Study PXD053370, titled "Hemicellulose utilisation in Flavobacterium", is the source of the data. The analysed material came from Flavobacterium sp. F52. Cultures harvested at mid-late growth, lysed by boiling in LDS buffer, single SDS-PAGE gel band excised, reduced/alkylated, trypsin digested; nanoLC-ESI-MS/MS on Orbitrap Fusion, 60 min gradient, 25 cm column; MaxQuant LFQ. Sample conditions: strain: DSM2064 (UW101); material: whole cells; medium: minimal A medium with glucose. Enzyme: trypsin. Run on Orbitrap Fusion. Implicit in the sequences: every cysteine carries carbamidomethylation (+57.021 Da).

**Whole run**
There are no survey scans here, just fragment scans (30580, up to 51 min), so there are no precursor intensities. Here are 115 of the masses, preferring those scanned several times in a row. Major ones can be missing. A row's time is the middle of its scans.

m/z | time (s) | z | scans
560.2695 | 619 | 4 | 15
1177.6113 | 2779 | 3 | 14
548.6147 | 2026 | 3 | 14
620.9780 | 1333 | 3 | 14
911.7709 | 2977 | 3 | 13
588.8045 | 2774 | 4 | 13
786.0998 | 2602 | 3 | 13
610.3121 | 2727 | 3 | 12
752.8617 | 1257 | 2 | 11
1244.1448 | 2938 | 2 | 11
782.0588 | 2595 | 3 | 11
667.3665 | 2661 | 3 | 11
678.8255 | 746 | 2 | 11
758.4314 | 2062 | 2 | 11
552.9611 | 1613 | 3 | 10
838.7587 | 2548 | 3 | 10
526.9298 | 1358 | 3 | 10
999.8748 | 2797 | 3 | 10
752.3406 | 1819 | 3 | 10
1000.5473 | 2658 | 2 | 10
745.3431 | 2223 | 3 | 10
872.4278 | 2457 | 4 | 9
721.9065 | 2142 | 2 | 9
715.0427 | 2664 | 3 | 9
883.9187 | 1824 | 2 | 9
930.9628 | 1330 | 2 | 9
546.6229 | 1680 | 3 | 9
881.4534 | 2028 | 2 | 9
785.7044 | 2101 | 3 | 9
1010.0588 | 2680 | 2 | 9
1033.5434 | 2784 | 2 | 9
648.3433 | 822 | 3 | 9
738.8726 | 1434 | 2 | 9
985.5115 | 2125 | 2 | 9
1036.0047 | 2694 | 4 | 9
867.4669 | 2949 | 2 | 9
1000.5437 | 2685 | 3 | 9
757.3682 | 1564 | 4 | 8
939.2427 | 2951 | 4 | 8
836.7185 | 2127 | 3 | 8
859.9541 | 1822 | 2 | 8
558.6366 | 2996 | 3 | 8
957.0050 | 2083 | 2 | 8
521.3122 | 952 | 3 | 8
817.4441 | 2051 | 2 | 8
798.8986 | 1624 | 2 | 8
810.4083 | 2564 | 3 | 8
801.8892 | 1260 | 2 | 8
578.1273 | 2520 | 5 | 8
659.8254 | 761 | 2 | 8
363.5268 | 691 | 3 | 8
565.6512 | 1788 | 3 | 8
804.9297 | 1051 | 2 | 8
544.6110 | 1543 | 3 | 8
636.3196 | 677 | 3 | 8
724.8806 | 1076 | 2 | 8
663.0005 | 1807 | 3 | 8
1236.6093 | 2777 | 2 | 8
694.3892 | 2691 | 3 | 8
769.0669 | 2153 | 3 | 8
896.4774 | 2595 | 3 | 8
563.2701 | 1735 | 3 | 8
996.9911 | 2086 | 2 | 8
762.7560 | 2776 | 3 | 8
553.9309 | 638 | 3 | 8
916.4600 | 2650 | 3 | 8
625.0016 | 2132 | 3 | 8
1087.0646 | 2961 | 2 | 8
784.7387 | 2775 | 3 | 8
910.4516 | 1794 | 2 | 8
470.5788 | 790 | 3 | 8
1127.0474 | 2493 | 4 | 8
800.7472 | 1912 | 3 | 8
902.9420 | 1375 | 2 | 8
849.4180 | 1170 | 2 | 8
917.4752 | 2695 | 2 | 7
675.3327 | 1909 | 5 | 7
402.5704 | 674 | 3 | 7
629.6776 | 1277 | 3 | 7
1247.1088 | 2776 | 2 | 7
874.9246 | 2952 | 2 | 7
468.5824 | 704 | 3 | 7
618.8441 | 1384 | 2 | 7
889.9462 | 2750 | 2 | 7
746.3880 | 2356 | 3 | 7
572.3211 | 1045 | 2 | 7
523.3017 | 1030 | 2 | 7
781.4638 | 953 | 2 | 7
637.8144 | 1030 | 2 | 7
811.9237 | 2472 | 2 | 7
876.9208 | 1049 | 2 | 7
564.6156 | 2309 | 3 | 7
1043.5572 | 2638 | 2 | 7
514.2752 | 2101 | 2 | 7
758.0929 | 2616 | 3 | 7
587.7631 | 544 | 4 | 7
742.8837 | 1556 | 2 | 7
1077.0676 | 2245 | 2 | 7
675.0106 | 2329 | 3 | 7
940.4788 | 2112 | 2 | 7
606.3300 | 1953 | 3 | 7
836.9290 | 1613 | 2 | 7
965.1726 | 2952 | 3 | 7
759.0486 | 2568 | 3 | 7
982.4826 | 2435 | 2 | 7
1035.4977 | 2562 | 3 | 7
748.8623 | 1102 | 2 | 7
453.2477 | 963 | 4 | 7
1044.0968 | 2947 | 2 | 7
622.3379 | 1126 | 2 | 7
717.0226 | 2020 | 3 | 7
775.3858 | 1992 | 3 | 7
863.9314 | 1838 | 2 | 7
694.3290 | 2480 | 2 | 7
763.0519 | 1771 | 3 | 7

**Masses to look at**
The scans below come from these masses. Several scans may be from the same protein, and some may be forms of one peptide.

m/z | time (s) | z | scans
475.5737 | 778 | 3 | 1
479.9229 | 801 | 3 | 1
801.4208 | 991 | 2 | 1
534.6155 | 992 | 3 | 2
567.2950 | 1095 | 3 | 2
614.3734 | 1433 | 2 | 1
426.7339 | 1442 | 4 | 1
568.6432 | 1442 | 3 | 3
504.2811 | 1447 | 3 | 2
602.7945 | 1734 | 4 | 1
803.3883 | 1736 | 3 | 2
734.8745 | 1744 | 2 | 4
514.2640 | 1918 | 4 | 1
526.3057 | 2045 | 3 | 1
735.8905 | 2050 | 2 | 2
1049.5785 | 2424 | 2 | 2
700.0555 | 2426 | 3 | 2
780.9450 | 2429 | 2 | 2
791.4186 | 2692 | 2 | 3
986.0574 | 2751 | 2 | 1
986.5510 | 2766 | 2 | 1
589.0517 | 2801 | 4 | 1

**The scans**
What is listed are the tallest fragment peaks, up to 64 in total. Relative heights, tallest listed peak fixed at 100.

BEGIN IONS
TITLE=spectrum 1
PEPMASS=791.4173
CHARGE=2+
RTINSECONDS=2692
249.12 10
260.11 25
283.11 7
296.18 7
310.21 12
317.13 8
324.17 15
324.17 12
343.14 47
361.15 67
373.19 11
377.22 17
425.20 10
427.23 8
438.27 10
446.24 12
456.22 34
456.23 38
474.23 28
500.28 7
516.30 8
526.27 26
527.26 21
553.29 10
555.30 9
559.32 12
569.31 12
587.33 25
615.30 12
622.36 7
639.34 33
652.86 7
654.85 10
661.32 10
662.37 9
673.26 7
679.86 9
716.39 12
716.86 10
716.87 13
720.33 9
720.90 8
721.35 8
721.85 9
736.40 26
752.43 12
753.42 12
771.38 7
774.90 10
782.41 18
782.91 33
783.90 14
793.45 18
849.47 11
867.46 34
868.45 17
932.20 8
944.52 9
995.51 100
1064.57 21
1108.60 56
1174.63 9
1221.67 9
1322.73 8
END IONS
Potential peptides: {"MQTLIQDLLTYSR": "99%"}
Identified fragments:
ion	m/z
y(8)	995.51
b(3)	361.15
y(9)	1108.60
b(3)-18	343.14
b(4)-18	456.23
y(7)	867.46
y(5)	639.34
precursor-17^2	782.91
b(4)	474.23
y(4)	526.27
b(2)	260.11
b(5)	587.33
precursor-18^2	782.41
b(5)-18	569.31
y(6)	752.43
y(10)	1221.67
y(11)	1322.73
y(11)-18^2	652.86

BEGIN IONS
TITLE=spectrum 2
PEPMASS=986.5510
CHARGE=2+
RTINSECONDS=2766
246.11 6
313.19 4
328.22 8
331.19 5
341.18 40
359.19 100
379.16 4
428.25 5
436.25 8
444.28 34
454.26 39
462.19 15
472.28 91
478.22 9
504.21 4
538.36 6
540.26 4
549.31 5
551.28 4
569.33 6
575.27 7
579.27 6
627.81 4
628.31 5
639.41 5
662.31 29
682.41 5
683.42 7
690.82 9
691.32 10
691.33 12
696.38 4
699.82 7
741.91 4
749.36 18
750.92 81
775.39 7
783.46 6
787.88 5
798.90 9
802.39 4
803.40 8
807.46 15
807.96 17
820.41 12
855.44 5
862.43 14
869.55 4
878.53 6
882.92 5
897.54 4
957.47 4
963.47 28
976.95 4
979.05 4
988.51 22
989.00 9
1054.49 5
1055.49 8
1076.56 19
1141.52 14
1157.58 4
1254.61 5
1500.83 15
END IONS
Potential peptides: {"GSTIIPLTLLTSISIDN(deam)GR": "85%"}
Identified fragments:
ion	m/z
b(4)	359.19
b(5)	472.28
y(14)^2	750.92
b(4)-18	341.18
b(5)-18	454.26
a(5)	444.28
y(6)	662.31
y(9)	963.47
y(10)	1076.56
y(15)^2+i	807.96
y(4)	462.19
y(15)^2	807.46
y(14)	1500.83
y(8)	862.43
y(5)	575.27
y(7)	775.39
b(3)	246.11
b(9)-18	878.53
b(6)	569.33
b(8)	783.46
b(7)	682.41
a(4)	331.19
int(PLTLLT)	639.41
y(14)-18^2	741.91

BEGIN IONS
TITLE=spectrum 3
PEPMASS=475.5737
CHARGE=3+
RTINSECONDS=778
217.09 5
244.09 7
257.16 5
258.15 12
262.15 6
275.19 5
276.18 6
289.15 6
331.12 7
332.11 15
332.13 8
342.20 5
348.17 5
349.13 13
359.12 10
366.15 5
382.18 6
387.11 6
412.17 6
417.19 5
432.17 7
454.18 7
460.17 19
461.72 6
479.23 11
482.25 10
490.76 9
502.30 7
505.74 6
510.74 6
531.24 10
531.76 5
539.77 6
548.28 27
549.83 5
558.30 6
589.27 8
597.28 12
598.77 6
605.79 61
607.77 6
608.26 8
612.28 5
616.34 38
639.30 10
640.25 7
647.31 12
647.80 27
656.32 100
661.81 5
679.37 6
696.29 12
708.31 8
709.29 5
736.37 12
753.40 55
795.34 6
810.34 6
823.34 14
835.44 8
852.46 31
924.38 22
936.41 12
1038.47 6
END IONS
Potential peptides: {"LTDDQVHNNIQK": "99%"}
From: Beta-ketoacyl-[acyl-carrier-protein] synthase III (fabH_3, A0AAC9GIB4, Flavobacterium anhuiense)
Identified fragments:
ion	m/z
y(11)^2	656.32
y(10)^2	605.79
y(6)	753.40
y(5)	616.34
y(7)	852.46
y(11)-17^2	647.80
y(9)^2	548.28
int(TDDQ)	460.17
y(10)-17^2	597.28
y(11)-18^2	647.31
y(2)-17	258.15
y(6)-17	736.37
int(QVHN)	479.23
int(DDQ)	359.12
y(8)-17^2	482.25
y(8)^2	490.76
y(7)-17	835.44
y(4)	502.30
y(9)-17^2	539.77
y(2)-18	257.16

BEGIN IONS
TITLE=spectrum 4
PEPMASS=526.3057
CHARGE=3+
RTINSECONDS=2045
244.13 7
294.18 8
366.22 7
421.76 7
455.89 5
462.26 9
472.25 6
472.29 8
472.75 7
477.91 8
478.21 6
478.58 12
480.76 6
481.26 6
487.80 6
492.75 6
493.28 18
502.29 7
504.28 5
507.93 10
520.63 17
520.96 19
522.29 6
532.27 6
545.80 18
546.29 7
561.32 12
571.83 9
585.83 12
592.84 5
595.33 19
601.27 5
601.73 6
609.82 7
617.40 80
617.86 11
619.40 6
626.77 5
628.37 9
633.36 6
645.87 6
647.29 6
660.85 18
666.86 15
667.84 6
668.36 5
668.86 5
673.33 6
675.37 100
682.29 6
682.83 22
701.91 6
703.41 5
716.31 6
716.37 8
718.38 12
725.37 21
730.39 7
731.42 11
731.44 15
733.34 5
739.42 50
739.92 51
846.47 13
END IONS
Potential peptides: {"VKDLFDKNPLLFK": "99%"}
Identified fragments:
ion	m/z
y(11)^2	675.37
y(5)	617.40
y(12)^2+i	739.92
y(12)^2	739.42
precursor-17^3+i	520.96
y(12)^3	493.28
precursor-17^3	520.63
y(11)-17^2	666.86
y(6)	731.44
b(7)	846.47
b(10)^2	585.83
y(9)^2	561.32
b(6)	718.38
y(10)^2	617.86
y(2)	294.18
y(6)^2	366.22
y(7)-17^2	421.76
b(8)^2+i	481.26
b(8)^2	480.76
b(11)-18^2	633.36
int(KDLF)	504.28

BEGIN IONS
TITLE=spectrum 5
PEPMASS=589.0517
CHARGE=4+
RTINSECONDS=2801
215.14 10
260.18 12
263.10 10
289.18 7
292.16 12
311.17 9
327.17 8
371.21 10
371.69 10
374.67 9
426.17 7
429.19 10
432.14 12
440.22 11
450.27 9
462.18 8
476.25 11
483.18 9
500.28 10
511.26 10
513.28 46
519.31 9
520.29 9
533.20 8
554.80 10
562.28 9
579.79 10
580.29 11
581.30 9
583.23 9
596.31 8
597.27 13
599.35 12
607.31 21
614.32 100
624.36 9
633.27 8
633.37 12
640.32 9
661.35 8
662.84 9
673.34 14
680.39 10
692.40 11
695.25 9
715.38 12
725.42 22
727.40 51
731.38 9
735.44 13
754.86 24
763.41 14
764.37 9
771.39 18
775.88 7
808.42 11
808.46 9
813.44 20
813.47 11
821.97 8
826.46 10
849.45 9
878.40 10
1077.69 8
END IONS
Potential peptides: {"YDDAQ(deam)TIYKDLLSVLTAASHK": "80%"}
Identified fragments:
ion	m/z
y(6)	614.32
y(7)	727.40
y(5)	513.28
y(8)	826.46
y(3)	371.21
b(6)	695.25
y(8)-18	808.46
b(13)^2	764.37
y(6)-18	596.31

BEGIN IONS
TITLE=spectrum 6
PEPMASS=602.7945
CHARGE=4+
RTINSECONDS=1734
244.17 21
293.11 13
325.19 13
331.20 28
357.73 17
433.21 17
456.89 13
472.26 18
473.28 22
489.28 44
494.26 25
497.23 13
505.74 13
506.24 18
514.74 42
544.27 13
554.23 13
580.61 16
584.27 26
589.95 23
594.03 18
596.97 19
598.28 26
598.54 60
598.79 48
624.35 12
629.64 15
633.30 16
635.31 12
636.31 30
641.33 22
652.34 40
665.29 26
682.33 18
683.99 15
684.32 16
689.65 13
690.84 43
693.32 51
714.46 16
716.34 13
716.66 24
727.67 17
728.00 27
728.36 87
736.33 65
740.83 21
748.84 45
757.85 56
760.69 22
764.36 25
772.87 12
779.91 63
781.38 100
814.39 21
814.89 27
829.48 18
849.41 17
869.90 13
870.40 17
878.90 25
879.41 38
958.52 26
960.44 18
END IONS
Potential peptides: {"KVNFYEIENKDYHSFYSPK": "99%"}
Identified fragments:
ion	m/z
b(6)	781.38
y(6)	728.36
precursor-17^4	598.54
y(12)^2	757.85
y(11)^2	693.32
precursor-17^4+i	598.79
y(12)-18^2	748.84
b(4)	489.28
b(11)^2	690.84
y(8)^2	514.74
b(5)	652.34
y(14)^2+i	879.41
y(10)^2	636.31
y(3)	331.20
y(13)^2+i	814.89
precursor-18^4	598.28
y(14)^2	878.90
b(6)-17	764.36
y(4)	494.26
b(14)^3	589.95
y(18)^3	760.69
y(5)	641.33
y(13)^2	814.39
y(2)	244.17
b(11)-17^2	682.33
b(4)-17	472.26
y(8)-17^2	506.24
y(15)^2	960.44
y(7)^2	433.21
y(14)-17^2	870.40
y(17)^3	727.67
y(11)-18^2	684.32
int(YE)	293.11
b(3)-17	325.19
int(NFYE)	554.23
y(14)-18^2	869.90
y(8)-18^2	505.74
y(16)^3	689.65
b(5)-17	635.31
a(5)	624.35

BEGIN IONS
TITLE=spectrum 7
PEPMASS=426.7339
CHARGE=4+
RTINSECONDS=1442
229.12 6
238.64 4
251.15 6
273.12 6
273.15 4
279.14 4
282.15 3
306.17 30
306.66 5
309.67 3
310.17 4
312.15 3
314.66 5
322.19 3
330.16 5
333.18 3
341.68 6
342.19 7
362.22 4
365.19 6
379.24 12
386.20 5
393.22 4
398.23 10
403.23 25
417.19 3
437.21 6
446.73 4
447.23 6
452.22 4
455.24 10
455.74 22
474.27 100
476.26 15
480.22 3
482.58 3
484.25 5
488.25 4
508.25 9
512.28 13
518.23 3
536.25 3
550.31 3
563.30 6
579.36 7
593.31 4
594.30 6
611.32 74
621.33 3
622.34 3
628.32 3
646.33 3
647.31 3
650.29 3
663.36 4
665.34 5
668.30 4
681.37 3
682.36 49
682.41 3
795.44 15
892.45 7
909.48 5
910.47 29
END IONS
Potential peptides: {"KLHNSTLDLAHALDR": "99%"}
Identified fragments:
ion	m/z
y(4)	474.27
y(5)	611.32
y(6)	682.36
y(5)^2	306.17
y(8)	910.47
y(3)	403.23
y(8)^2	455.74
y(7)	795.44
b(4)-17	476.26
y(9)^2	512.28
b(3)	379.24
b(8)^2	455.24
y(7)^2	398.23
b(8)-17	892.45
int(LHN)	365.19
y(5)-17	594.30
y(6)^2	341.68
b(5)-17	563.30
int(LD)	229.12
y(2)-17	273.12
int(DLAH)	437.21
int(LH)	251.15
int(TLD)	330.16
b(8)	909.48
y(3)-17	386.20
y(6)-17	665.34
b(3)-17	362.22
y(13)^3	488.25
int(LAHA)	393.22
b(4)-17^2	238.64
b(8)-17^2	446.73
y(5)-18	593.31
int(LAH)	322.19
b(5)-17^2	282.15
b(6)	681.37

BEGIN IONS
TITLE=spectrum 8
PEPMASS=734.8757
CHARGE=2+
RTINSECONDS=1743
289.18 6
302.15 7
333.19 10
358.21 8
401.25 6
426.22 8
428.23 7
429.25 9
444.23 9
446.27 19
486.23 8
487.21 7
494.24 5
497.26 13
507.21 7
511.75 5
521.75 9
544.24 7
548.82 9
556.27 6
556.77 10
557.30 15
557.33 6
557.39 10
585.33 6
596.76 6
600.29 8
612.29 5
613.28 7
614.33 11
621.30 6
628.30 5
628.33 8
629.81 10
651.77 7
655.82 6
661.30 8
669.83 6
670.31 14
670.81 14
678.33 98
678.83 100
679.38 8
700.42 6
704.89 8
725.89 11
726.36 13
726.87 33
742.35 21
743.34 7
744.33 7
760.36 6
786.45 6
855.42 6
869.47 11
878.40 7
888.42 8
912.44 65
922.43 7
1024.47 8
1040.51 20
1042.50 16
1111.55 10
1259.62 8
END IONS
Potential peptides: {"LPFAQGLNMAHNR": "99%"}
From: Activator of Hsp90 ATPase homologue 1/2-like C-terminal domain-containing protein (BB050_03743, A0AAC9D5A1, Flavobacterium anhuiense)
Identified fragments:
ion	m/z
y(12)^2+i	678.83
y(12)^2	678.33
y(8)	912.44
y(6)	742.35
y(9)	1040.51
b(5)	557.30
precursor-17^2	726.36
y(4)	497.26
b(6)	614.33
y(11)^2	629.81
y(10)	1111.55
b(4)	429.25
b(3)	358.21
y(3)	426.22
a(4)	401.25
y(11)-17^2	621.30
y(7)	855.42
y(12)-17^2	669.83
y(10)^2	556.27
y(5)	628.30

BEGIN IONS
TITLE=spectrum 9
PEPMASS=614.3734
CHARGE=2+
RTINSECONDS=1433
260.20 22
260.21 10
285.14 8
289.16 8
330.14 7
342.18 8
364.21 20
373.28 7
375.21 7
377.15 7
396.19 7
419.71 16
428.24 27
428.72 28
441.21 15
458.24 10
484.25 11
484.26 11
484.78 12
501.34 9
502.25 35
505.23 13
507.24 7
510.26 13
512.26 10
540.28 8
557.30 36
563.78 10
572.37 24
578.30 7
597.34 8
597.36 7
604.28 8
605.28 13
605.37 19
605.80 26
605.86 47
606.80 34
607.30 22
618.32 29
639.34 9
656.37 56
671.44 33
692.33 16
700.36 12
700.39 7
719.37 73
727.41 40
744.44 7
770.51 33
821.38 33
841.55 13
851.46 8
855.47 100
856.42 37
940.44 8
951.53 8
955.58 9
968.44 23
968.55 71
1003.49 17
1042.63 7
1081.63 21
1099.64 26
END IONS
Potential peptides: {"KGSNAVVAQLIK": "99%"}
Identified fragments:
ion	m/z
b(9)	855.47
b(10)	968.55
b(7)	656.37
precursor-17^2	605.86
b(8)	727.41
b(6)	557.30
y(6)	671.44
y(7)	770.51
b(9)^2	428.24
y(11)	1099.64
y(5)	572.37
y(2)	260.20
b(11)	1081.63
b(8)^2	364.21
precursor-18^2	605.37
b(5)-17	441.21
y(8)	841.55
b(10)^2	484.78
b(5)	458.24
y(9)	955.58
b(7)-17	639.34
y(4)	501.34
b(10)-17	951.53
b(6)-17	540.28
y(3)	373.28
y(10)	1042.63
int(GSNA)	330.14

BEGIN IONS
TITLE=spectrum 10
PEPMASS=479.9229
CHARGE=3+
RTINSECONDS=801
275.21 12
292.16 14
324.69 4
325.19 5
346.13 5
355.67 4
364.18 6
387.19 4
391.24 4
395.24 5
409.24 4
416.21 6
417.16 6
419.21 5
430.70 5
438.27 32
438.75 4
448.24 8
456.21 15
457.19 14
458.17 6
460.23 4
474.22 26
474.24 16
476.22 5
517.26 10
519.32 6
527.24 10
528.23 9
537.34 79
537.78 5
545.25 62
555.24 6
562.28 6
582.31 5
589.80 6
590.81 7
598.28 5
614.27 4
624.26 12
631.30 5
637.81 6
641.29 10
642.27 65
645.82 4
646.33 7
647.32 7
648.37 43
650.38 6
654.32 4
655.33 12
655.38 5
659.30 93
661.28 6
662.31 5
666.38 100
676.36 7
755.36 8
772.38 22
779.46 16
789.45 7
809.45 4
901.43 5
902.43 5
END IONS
Potential peptides: {"KEESANIEVYKK": "99%"}
Identified fragments:
ion	m/z
y(5)	666.38
b(6)	659.30
y(4)	537.34
b(6)-17	642.27
b(5)	545.25
y(5)-18	648.37
y(3)	438.27
b(4)	474.22
b(7)	772.38
precursor-17^3	474.24
y(6)	779.46
b(4)-18	456.21
b(4)-17	457.19
int(YK)	292.16
y(11)^2	655.33
y(2)	275.21
b(5)-18	527.24
a(5)	517.26
b(6)-18	641.29
b(5)-17	528.23
b(7)-17	755.36
y(10)^2	590.81
b(11)^2	646.33
int(EESA)	417.16
b(11)-17^2	637.81
int(EES)	346.13
a(6)	631.30
b(8)	901.43
b(8)+i	902.43
y(10)-17^2	582.31
b(3)	387.19
int(VYK)	391.24
y(5)-18^2	324.69
y(7)-17^2	438.75

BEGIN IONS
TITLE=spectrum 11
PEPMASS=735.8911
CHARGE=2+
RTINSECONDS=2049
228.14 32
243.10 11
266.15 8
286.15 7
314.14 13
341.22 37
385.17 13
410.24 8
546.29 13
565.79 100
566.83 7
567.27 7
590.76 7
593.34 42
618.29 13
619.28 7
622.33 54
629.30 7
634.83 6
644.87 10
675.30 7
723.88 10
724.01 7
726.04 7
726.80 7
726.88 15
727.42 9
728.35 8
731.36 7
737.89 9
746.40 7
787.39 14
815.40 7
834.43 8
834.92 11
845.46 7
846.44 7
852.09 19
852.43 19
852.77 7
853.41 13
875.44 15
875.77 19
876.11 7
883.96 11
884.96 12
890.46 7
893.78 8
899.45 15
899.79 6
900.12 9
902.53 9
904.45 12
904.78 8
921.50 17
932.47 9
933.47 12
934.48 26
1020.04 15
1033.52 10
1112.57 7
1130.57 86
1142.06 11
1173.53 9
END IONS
Potential peptides: {"LNLPTGESLIGNDK": "99%"}
Identified fragments:
ion	m/z
y(11)^2	565.79
y(11)	1130.57
y(12)^2	622.33
b(3)	341.22
b(2)	228.14
y(8)	875.44
int(PTGE)	385.17
y(5)	546.29
y(10)	1033.52
y(9)	932.47
y(11)-18	1112.57
y(7)	746.40

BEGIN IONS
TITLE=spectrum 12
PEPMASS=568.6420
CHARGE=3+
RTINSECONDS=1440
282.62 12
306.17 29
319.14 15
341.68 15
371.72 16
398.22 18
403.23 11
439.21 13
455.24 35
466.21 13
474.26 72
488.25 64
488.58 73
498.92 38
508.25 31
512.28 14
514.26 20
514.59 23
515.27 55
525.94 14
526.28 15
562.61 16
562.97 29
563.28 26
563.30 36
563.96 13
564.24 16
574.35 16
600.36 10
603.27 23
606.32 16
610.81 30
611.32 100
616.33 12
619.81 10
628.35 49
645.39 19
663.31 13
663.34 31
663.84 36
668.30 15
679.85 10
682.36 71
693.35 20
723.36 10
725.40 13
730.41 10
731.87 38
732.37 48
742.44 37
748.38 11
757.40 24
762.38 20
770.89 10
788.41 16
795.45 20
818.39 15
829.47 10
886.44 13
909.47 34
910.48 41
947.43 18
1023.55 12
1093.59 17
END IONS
Same neutral mass as scan 7, in a different charge state and at about the same time. Recurring here: scan 7's y(5)^2, y(6), y(6)^2, y(7), y(7)^2, y(8), y(9)^2 and y(13)^3.
Potential peptides: {"KLHNSTLDLAHALDR": "99%"}
Identified fragments:
ion	m/z
y(5)	611.32
y(13)^3+i	488.58
y(4)	474.26
y(6)	682.36
y(13)^3	488.25
y(13)^2+i	732.37
y(8)	910.48
y(13)^2	731.87
y(12)^2+i	663.84
precursor-17^3+i	563.30
b(8)^2	455.24
b(8)	909.47
y(12)^2	663.34
precursor-17^3	562.97
y(5)^2	306.17
y(7)	795.45
y(7)^2	398.22
b(10)	1093.59
y(14)^2	788.41
y(11)^2	606.32
y(14)^3+i	526.28
y(6)^2	341.68
y(14)^3	525.94
y(9)^2	512.28
y(9)	1023.55
y(3)	403.23
y(13)-17^2	723.36
Apparently also in the isolation window: RNPFIEESKHFHY [z=3] - y(2) 319.14, y(3) 466.21, b(4) 515.27, y(4) 603.27, b(5) 628.35, b(6) 757.40, y(6) 818.39, b(7) 886.44, y(7) 947.43

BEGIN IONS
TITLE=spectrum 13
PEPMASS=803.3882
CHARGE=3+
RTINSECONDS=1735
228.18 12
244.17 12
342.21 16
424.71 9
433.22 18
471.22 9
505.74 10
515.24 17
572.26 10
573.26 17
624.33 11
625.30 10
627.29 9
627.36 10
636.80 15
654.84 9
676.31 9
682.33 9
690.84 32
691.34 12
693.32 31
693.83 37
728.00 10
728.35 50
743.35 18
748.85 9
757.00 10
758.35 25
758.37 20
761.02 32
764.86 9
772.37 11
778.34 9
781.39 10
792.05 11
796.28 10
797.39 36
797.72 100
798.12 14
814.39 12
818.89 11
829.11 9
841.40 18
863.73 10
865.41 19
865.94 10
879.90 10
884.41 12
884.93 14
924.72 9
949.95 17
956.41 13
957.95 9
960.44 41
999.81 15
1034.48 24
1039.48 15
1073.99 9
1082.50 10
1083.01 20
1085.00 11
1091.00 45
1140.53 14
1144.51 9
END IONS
The same neutral mass as scan 6, at another charge and at about the same time. The peaks in common include scan 6's b(6), b(11)^2, y(2), y(6), y(7)^2, y(11)^2, y(13)^2 and y(15)^2.
Potential peptides: {"KVNFYEIENKDYHSFYSPK": "99%"}
Identified fragments:
ion	m/z
precursor-17^3	797.72
y(6)	728.35
y(17)^2	1091.00
y(15)^2	960.44
y(11)^2+i	693.83
precursor-18^3	797.39
b(11)^2	690.84
y(11)^2	693.32
b(17)^2	1083.01
y(7)	865.41
y(7)^2	433.22
b(3)	342.21
b(16)^2	1039.48
y(18)^2	1140.53
y(13)^2	814.39
y(2)	244.17
b(14)^2	884.41
b(12)^2	772.37
b(10)-18^2	624.33
y(8)-18^2	505.74
b(6)	781.39
y(17)-17^2	1082.50
y(9)^2	572.26
y(7)-17^2	424.71
y(12)-18^2	748.85
b(17)-18^2	1073.99
b(11)-17^2	682.33
b(15)^2	957.95

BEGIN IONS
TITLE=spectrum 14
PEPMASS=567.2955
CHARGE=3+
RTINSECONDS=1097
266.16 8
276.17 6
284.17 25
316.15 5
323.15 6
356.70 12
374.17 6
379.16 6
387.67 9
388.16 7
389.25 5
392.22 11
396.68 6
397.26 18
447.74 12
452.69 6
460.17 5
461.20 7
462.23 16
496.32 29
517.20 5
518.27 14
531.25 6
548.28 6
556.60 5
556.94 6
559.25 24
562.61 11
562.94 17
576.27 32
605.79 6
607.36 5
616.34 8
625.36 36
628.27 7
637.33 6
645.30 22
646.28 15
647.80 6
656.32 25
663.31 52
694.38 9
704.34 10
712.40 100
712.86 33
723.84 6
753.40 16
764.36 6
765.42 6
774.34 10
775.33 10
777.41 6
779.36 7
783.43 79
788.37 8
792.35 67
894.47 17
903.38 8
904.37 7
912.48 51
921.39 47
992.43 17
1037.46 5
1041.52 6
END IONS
Against scan 3, this peptide measures about 275.17 Da heavier. Shared peaks include scan 3's y(5), y(6), y(9)^2, y(10)^2 and y(11)^2.
Potential peptides: {"FKLTDDQVHNNIQK": "90%"}
From: Beta-ketoacyl-[acyl-carrier-protein] synthase III (fabH_3, A0AAC9GIB4, Flavobacterium anhuiense)
Identified fragments:
ion	m/z
y(12)^2	712.86
y(11)^2	656.32
y(6)	753.40
y(13)^3	518.27
y(5)	616.34
b(2)	276.17
y(9)^2	548.28
y(10)^2	605.79
b(3)	389.25

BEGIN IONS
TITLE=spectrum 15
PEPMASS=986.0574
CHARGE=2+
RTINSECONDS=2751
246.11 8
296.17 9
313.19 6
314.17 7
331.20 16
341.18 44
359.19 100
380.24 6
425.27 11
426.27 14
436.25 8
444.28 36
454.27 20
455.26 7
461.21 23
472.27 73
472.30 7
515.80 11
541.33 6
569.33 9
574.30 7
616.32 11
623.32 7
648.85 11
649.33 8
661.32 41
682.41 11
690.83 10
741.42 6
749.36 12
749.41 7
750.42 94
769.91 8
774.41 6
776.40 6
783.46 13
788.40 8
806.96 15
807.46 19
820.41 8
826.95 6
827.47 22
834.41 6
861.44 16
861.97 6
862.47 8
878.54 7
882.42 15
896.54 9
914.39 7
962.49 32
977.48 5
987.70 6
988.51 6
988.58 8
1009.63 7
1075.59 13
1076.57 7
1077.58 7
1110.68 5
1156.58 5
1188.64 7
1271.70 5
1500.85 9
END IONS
Relative to scan 2, the neutral mass is about 0.99 Da lighter. Shared peaks include that scan's b(3), b(4), b(5), b(6), b(7) and b(8). Moved by the same mass: that scan's y(4) to 461.21, y(6) to 661.32, y(7) to 774.41, y(8) to 861.44, y(9) to 962.49.
Potential peptides: {"GSTIIPLTLLTSISIDNGR": "99%"}
Identified fragments:
ion	m/z
b(4)	359.19
y(14)^2	750.42
b(5)	472.27
b(4)-18	341.18
y(6)	661.32
a(5)	444.28
y(9)	962.49
y(4)	461.21
b(5)-18	454.27
y(15)^2+i	807.46
a(4)	331.20
y(8)	861.44
y(15)^2	806.96
b(8)	783.46
b(7)	682.41
int(TIIP)	425.27
b(9)	896.54
b(6)	569.33
b(3)	246.11
b(10)	1009.63
b(9)-18	878.54
y(11)	1188.64
y(7)	774.41
y(14)-18^2	741.42
a(6)	541.33
b(11)	1110.68
y(12)-18	1271.70

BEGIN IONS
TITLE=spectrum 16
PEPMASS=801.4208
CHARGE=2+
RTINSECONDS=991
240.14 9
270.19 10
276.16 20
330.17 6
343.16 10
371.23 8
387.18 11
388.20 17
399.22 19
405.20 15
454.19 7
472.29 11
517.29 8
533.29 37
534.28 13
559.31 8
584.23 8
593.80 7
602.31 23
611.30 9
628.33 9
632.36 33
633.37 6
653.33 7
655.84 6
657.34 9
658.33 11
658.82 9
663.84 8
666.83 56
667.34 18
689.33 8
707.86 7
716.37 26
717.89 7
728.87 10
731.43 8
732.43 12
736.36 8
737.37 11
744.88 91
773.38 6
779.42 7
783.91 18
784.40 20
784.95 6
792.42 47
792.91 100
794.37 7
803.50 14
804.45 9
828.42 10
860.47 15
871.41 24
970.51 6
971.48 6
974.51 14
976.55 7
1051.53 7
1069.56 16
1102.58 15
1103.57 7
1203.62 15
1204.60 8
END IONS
Potential peptides: {"IGVETQNEVVKEEK": "99%"}
Identified fragments:
ion	m/z
precursor-17^2	792.91
y(13)^2	744.88
y(11)^2	666.83
precursor-18^2	792.42
y(4)	533.29
y(5)	632.36
y(12)^2	716.37
b(8)	871.41
y(10)^2	602.31
y(2)	276.16
b(4)	399.22
b(10)	1069.56
y(7)	860.47
y(9)	1102.58
y(10)	1203.62
y(3)	405.20
y(8)	974.51
y(11)-17^2	658.33
y(3)-18	387.18
int(NEV)	343.16
b(3)	270.19
b(6)-17	611.30
b(6)	628.33
b(12)^2	663.84
a(4)	371.23
y(13)-17^2	736.36
y(6)	731.43
b(10)-18	1051.53
y(10)-17^2	593.80
y(12)-17^2	707.86
int(VET)	330.17

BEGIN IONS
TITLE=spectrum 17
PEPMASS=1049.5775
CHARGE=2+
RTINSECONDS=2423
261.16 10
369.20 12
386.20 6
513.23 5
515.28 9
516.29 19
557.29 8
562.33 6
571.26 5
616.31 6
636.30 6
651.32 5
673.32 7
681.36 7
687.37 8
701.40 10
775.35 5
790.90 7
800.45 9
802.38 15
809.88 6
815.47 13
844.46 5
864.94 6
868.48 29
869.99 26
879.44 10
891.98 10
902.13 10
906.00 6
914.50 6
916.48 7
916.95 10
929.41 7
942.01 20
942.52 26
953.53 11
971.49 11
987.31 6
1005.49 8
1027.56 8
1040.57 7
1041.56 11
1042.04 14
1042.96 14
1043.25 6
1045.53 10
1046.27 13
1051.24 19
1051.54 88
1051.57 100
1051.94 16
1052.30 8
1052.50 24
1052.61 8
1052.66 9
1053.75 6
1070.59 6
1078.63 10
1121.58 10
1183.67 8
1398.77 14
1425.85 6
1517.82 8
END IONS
Potential peptides: {"SKFPQIDVIVGNIATPEAAK": "90%"}
Identified fragments:
ion	m/z
y(17)^2	868.48
y(18)^2+i	942.52
y(18)^2	942.01
b(6)	701.40
y(8)	800.45
y(5)	515.28
y(7)	687.37
y(12)	1183.67
precursor-18^2	1040.57
y(11)	1070.59
y(9)	914.50

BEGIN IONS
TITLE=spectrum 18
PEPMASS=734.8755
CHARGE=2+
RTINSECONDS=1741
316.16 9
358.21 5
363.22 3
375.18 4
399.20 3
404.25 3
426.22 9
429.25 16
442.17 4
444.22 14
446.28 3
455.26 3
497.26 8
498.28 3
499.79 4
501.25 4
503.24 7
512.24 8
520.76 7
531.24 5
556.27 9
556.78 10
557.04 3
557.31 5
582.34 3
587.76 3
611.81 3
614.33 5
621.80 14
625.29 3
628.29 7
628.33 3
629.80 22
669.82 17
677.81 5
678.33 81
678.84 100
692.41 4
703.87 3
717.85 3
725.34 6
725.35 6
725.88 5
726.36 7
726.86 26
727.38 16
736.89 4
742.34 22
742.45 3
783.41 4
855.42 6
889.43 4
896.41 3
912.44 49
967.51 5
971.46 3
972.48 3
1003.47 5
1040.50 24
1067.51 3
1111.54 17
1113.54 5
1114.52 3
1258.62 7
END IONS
The same precursor as scan 8 and at about the same time. Shared peaks include scan 8's y(6), y(7), y(8), y(9), y(10), y(10)^2, y(11)^2 and y(12)^2.
Potential peptides: {"LPFAQGLNMAHNR": "99%"}
From: Activator of Hsp90 ATPase homologue 1/2-like C-terminal domain-containing protein (BB050_03743, A0AAC9D5A1, Flavobacterium anhuiense)
Identified fragments:
ion	m/z
y(12)^2+i	678.84
y(12)^2	678.33
y(8)	912.44
y(9)	1040.50
y(11)^2	629.80
y(6)	742.34
y(12)-17^2	669.82
y(10)	1111.54
b(4)	429.25
int(PFAQ)	444.22
y(10)^2+i	556.78
y(10)^2	556.27
y(3)	426.22
int(PFA)	316.16
y(9)-17^2	512.24
y(4)	497.26
y(9)^2	520.76
y(5)	628.29
y(11)	1258.62
precursor-17^2	726.36
y(7)	855.42
b(5)	557.31
b(3)	358.21
precursor-18^2	725.88
b(6)	614.33
int(PFAQG)	501.25
b(9)	972.48

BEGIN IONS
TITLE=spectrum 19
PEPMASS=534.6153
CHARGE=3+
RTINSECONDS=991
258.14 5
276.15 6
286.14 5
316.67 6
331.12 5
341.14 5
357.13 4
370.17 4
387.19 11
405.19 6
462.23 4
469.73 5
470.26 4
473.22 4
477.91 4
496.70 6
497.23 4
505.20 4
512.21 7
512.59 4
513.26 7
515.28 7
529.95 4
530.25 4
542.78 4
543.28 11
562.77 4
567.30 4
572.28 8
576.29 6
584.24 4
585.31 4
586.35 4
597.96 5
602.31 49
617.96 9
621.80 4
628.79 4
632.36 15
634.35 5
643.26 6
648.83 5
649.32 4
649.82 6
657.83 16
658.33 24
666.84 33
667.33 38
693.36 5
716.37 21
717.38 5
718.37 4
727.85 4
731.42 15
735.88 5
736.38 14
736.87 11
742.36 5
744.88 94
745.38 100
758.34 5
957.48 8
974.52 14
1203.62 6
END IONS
The same neutral mass as scan 16, in a different charge state and at about the same time. Shared peaks include that scan's y(5), y(6), y(8), y(10), y(10)^2, y(11)^2, y(12)^2 and y(13)^2.
Potential peptides: {"IGVETQNEVVKEEK": "99%"}
Identified fragments:
ion	m/z
y(13)^2+i	745.38
y(13)^2	744.88
y(10)^2	602.31
y(11)^2+i	667.33
y(11)^2	666.84
y(11)-17^2	658.33
y(12)^2	716.37
y(11)-18^2	657.83
y(6)	731.42
y(5)	632.36
y(8)	974.52
y(13)-17^2	736.38
y(3)-18	387.19
y(9)-17^2	543.28
y(8)-17	957.48
y(4)-18	515.28
y(3)	405.19
y(2)	276.15
y(10)	1203.62
int(GVE)	286.14
y(13)-18^2	735.88
y(2)-18	258.14
b(7)	742.36
y(12)^3	477.91
y(9)-18^2	542.78

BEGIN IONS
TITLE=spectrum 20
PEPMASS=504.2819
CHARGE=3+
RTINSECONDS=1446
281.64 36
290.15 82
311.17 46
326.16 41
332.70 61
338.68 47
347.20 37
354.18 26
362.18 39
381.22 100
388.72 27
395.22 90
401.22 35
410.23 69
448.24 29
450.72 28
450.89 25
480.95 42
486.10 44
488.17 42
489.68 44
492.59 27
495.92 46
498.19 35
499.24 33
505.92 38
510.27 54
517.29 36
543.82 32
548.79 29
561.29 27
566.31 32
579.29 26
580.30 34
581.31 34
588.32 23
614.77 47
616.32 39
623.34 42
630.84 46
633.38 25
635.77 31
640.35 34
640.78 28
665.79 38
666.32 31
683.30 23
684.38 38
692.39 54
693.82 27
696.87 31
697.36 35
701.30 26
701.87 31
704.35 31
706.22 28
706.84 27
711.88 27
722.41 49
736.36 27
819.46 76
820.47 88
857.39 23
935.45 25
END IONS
Potential peptides: {"AKNHQIPVEIFSK": "90%"}
Identified fragments:
ion	m/z
y(3)	381.22
b(7)^2	395.22
b(5)^2	290.15
y(7)	819.46
y(7)^2	410.23
b(6)	692.39
y(6)	722.41
b(11)-17^2	630.84
y(5)	623.34
b(5)-17^2	281.64
y(7)-18^2	401.22
b(5)-18	561.29
y(12)-17^2	711.88
b(5)	579.29

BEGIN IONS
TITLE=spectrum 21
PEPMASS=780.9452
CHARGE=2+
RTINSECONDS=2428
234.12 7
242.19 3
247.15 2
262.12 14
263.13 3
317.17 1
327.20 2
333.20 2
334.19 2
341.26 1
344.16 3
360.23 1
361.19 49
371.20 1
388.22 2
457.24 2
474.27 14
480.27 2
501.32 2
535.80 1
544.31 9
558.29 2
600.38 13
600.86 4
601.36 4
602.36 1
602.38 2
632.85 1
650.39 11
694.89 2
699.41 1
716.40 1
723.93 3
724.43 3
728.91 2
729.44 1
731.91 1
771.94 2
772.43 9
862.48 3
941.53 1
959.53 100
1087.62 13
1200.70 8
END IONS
Potential peptides: {"NFVLKPFDVINVR": "99%"}
Identified fragments:
ion	m/z
y(8)	959.53
b(3)	361.19
b(2)	262.12
b(4)	474.27
y(9)	1087.62
y(5)	600.38
y(11)^2	650.39
y(9)^2	544.31
precursor-17^2	772.43
y(10)	1200.70
a(2)	234.12
y(10)^2	600.86
y(10)^2+i	601.36
y(12)^2+i	724.43
y(12)^2	723.93
b(3)-17	344.16
int(LK)	242.19
y(7)	862.48
int(VIN)	327.20
b(4)-17	457.24
precursor-18^2	771.94
y(8)^2	480.27
int(FV)	247.15
y(4)	501.32
a(3)	333.20
b(6)	699.41
b(5)	602.36
y(3)-17	371.20
int(FVL)	360.23
y(9)-17^2	535.80
y(8)-18	941.53

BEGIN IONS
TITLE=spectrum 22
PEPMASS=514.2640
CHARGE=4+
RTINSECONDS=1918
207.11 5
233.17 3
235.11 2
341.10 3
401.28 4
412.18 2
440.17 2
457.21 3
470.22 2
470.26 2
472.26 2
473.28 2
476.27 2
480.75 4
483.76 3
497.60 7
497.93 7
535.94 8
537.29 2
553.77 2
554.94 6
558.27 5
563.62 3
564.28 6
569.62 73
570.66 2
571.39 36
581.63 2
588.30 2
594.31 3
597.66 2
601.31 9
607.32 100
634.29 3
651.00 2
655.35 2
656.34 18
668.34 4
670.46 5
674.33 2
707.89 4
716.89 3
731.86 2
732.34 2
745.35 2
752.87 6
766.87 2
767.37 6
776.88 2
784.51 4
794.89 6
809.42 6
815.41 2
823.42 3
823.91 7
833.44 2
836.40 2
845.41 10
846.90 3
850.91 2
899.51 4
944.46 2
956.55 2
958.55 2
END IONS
Potential peptides: {"SFITDRFNLSDRENAIR": "95%"}
Identified fragments:
ion	m/z
y(15)^3	607.32
y(14)^3	569.62
y(16)^3	656.34
y(14)-17^2	845.41
y(13)^3	535.94
y(12)^3+i	497.93
y(12)^3	497.60
y(13)-17^2	794.89
b(5)	564.28
a(2)	207.11
y(8)^2	480.75
y(10)^2	594.31
y(9)^2	537.29
y(4)	473.28
b(2)	235.11

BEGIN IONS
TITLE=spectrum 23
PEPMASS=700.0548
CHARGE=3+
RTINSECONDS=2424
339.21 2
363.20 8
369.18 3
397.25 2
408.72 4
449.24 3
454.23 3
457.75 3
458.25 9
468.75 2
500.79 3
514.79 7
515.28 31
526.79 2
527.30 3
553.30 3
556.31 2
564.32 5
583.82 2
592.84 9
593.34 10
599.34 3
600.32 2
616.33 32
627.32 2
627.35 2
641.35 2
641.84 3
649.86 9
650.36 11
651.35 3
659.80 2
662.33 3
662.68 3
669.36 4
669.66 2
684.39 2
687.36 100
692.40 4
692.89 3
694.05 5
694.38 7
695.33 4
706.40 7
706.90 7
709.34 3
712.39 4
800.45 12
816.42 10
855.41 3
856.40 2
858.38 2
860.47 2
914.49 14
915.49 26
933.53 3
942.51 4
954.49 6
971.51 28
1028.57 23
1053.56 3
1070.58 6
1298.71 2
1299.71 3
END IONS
The same neutral mass as scan 17, at another charge and at about the same time. Shared peaks include that scan's y(5), y(7), y(8), y(9) and y(11).
Potential peptides: {"SKFPQIDVIVGNIATPEAAK": "99%"}
Identified fragments:
ion	m/z
y(7)	687.36
y(6)	616.33
y(5)	515.28
y(10)	971.51
b(8)	915.49
b(9)	1028.57
y(9)	914.49
y(8)	800.45
b(12)^2+i	650.36
b(11)^2+i	593.34
b(7)	816.42
b(12)^2	649.86
b(11)^2	592.84
b(8)^2	458.25
b(3)	363.20
b(13)^2+i	706.90
b(13)^2	706.40
precursor-17^3	694.38
b(9)^2	514.79
y(10)-17	954.49
y(11)	1070.58
b(10)^2	564.32
precursor-18^3	694.05
b(7)^2	408.72
y(7)-18	669.36
b(12)+i	1299.71
int(PQID)	454.23
b(12)-17^2+i	641.84
b(8)-18^2	449.24
int(PEAA)	369.18
y(11)-17	1053.56
y(9)^2	457.75
int(PQIDV)	553.30
b(11)-18^2	583.82
y(11)-18^2	526.79
b(12)-17^2	641.35
b(12)	1298.71

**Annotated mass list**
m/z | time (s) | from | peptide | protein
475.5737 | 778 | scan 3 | LTDDQVHNNIQK | Beta-ketoacyl-[acyl-carrier-protein] synthase III (A0AAC9GIB4)
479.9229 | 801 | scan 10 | KEESANIEVYKK | -
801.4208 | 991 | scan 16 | IGVETQNEVVKEEK | -
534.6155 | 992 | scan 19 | IGVETQNEVVKEEK | -
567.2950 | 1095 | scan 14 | FKLTDDQVHNNIQK | Beta-ketoacyl-[acyl-carrier-protein] synthase III (A0AAC9GIB4)
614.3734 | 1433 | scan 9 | KGSNAVVAQLIK | -
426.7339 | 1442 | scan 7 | KLHNSTLDLAHALDR | -
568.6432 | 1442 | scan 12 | KLHNSTLDLAHALDR | -
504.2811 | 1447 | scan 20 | AKNHQIPVEIFSK | -
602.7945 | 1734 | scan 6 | KVNFYEIENKDYHSFYSPK | -
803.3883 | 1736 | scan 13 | KVNFYEIENKDYHSFYSPK | -
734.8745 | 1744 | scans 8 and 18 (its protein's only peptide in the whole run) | LPFAQGLNMAHNR | Activator of Hsp90 ATPase homologue 1/2-like C-terminal domain-containing protein (A0AAC9D5A1) (rests on one peptide)
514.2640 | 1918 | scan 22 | SFITDRFNLSDRENAIR | -
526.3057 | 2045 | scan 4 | VKDLFDKNPLLFK | -
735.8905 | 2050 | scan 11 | LNLPTGESLIGNDK | -
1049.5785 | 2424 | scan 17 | SKFPQIDVIVGNIATPEAAK | -
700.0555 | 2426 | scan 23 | SKFPQIDVIVGNIATPEAAK | -
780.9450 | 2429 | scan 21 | NFVLKPFDVINVR | -
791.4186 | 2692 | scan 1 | MQTLIQDLLTYSR | -
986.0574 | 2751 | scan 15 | GSTIIPLTLLTSISIDNGR | -
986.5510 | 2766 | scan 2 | GSTIIPLTLLTSISIDN(deam)GR | -
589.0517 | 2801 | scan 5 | YDDAQ(deam)TIYKDLLSVLTAASHK (uncertain) | -

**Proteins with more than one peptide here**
- Scans 3 and 14: 2 peptides of Beta-ketoacyl-[acyl-carrier-protein] synthase III (fabH_3, A0AAC9GIB4, Flavobacterium anhuiense). These scans cover residues 276-289 of its 335 residues.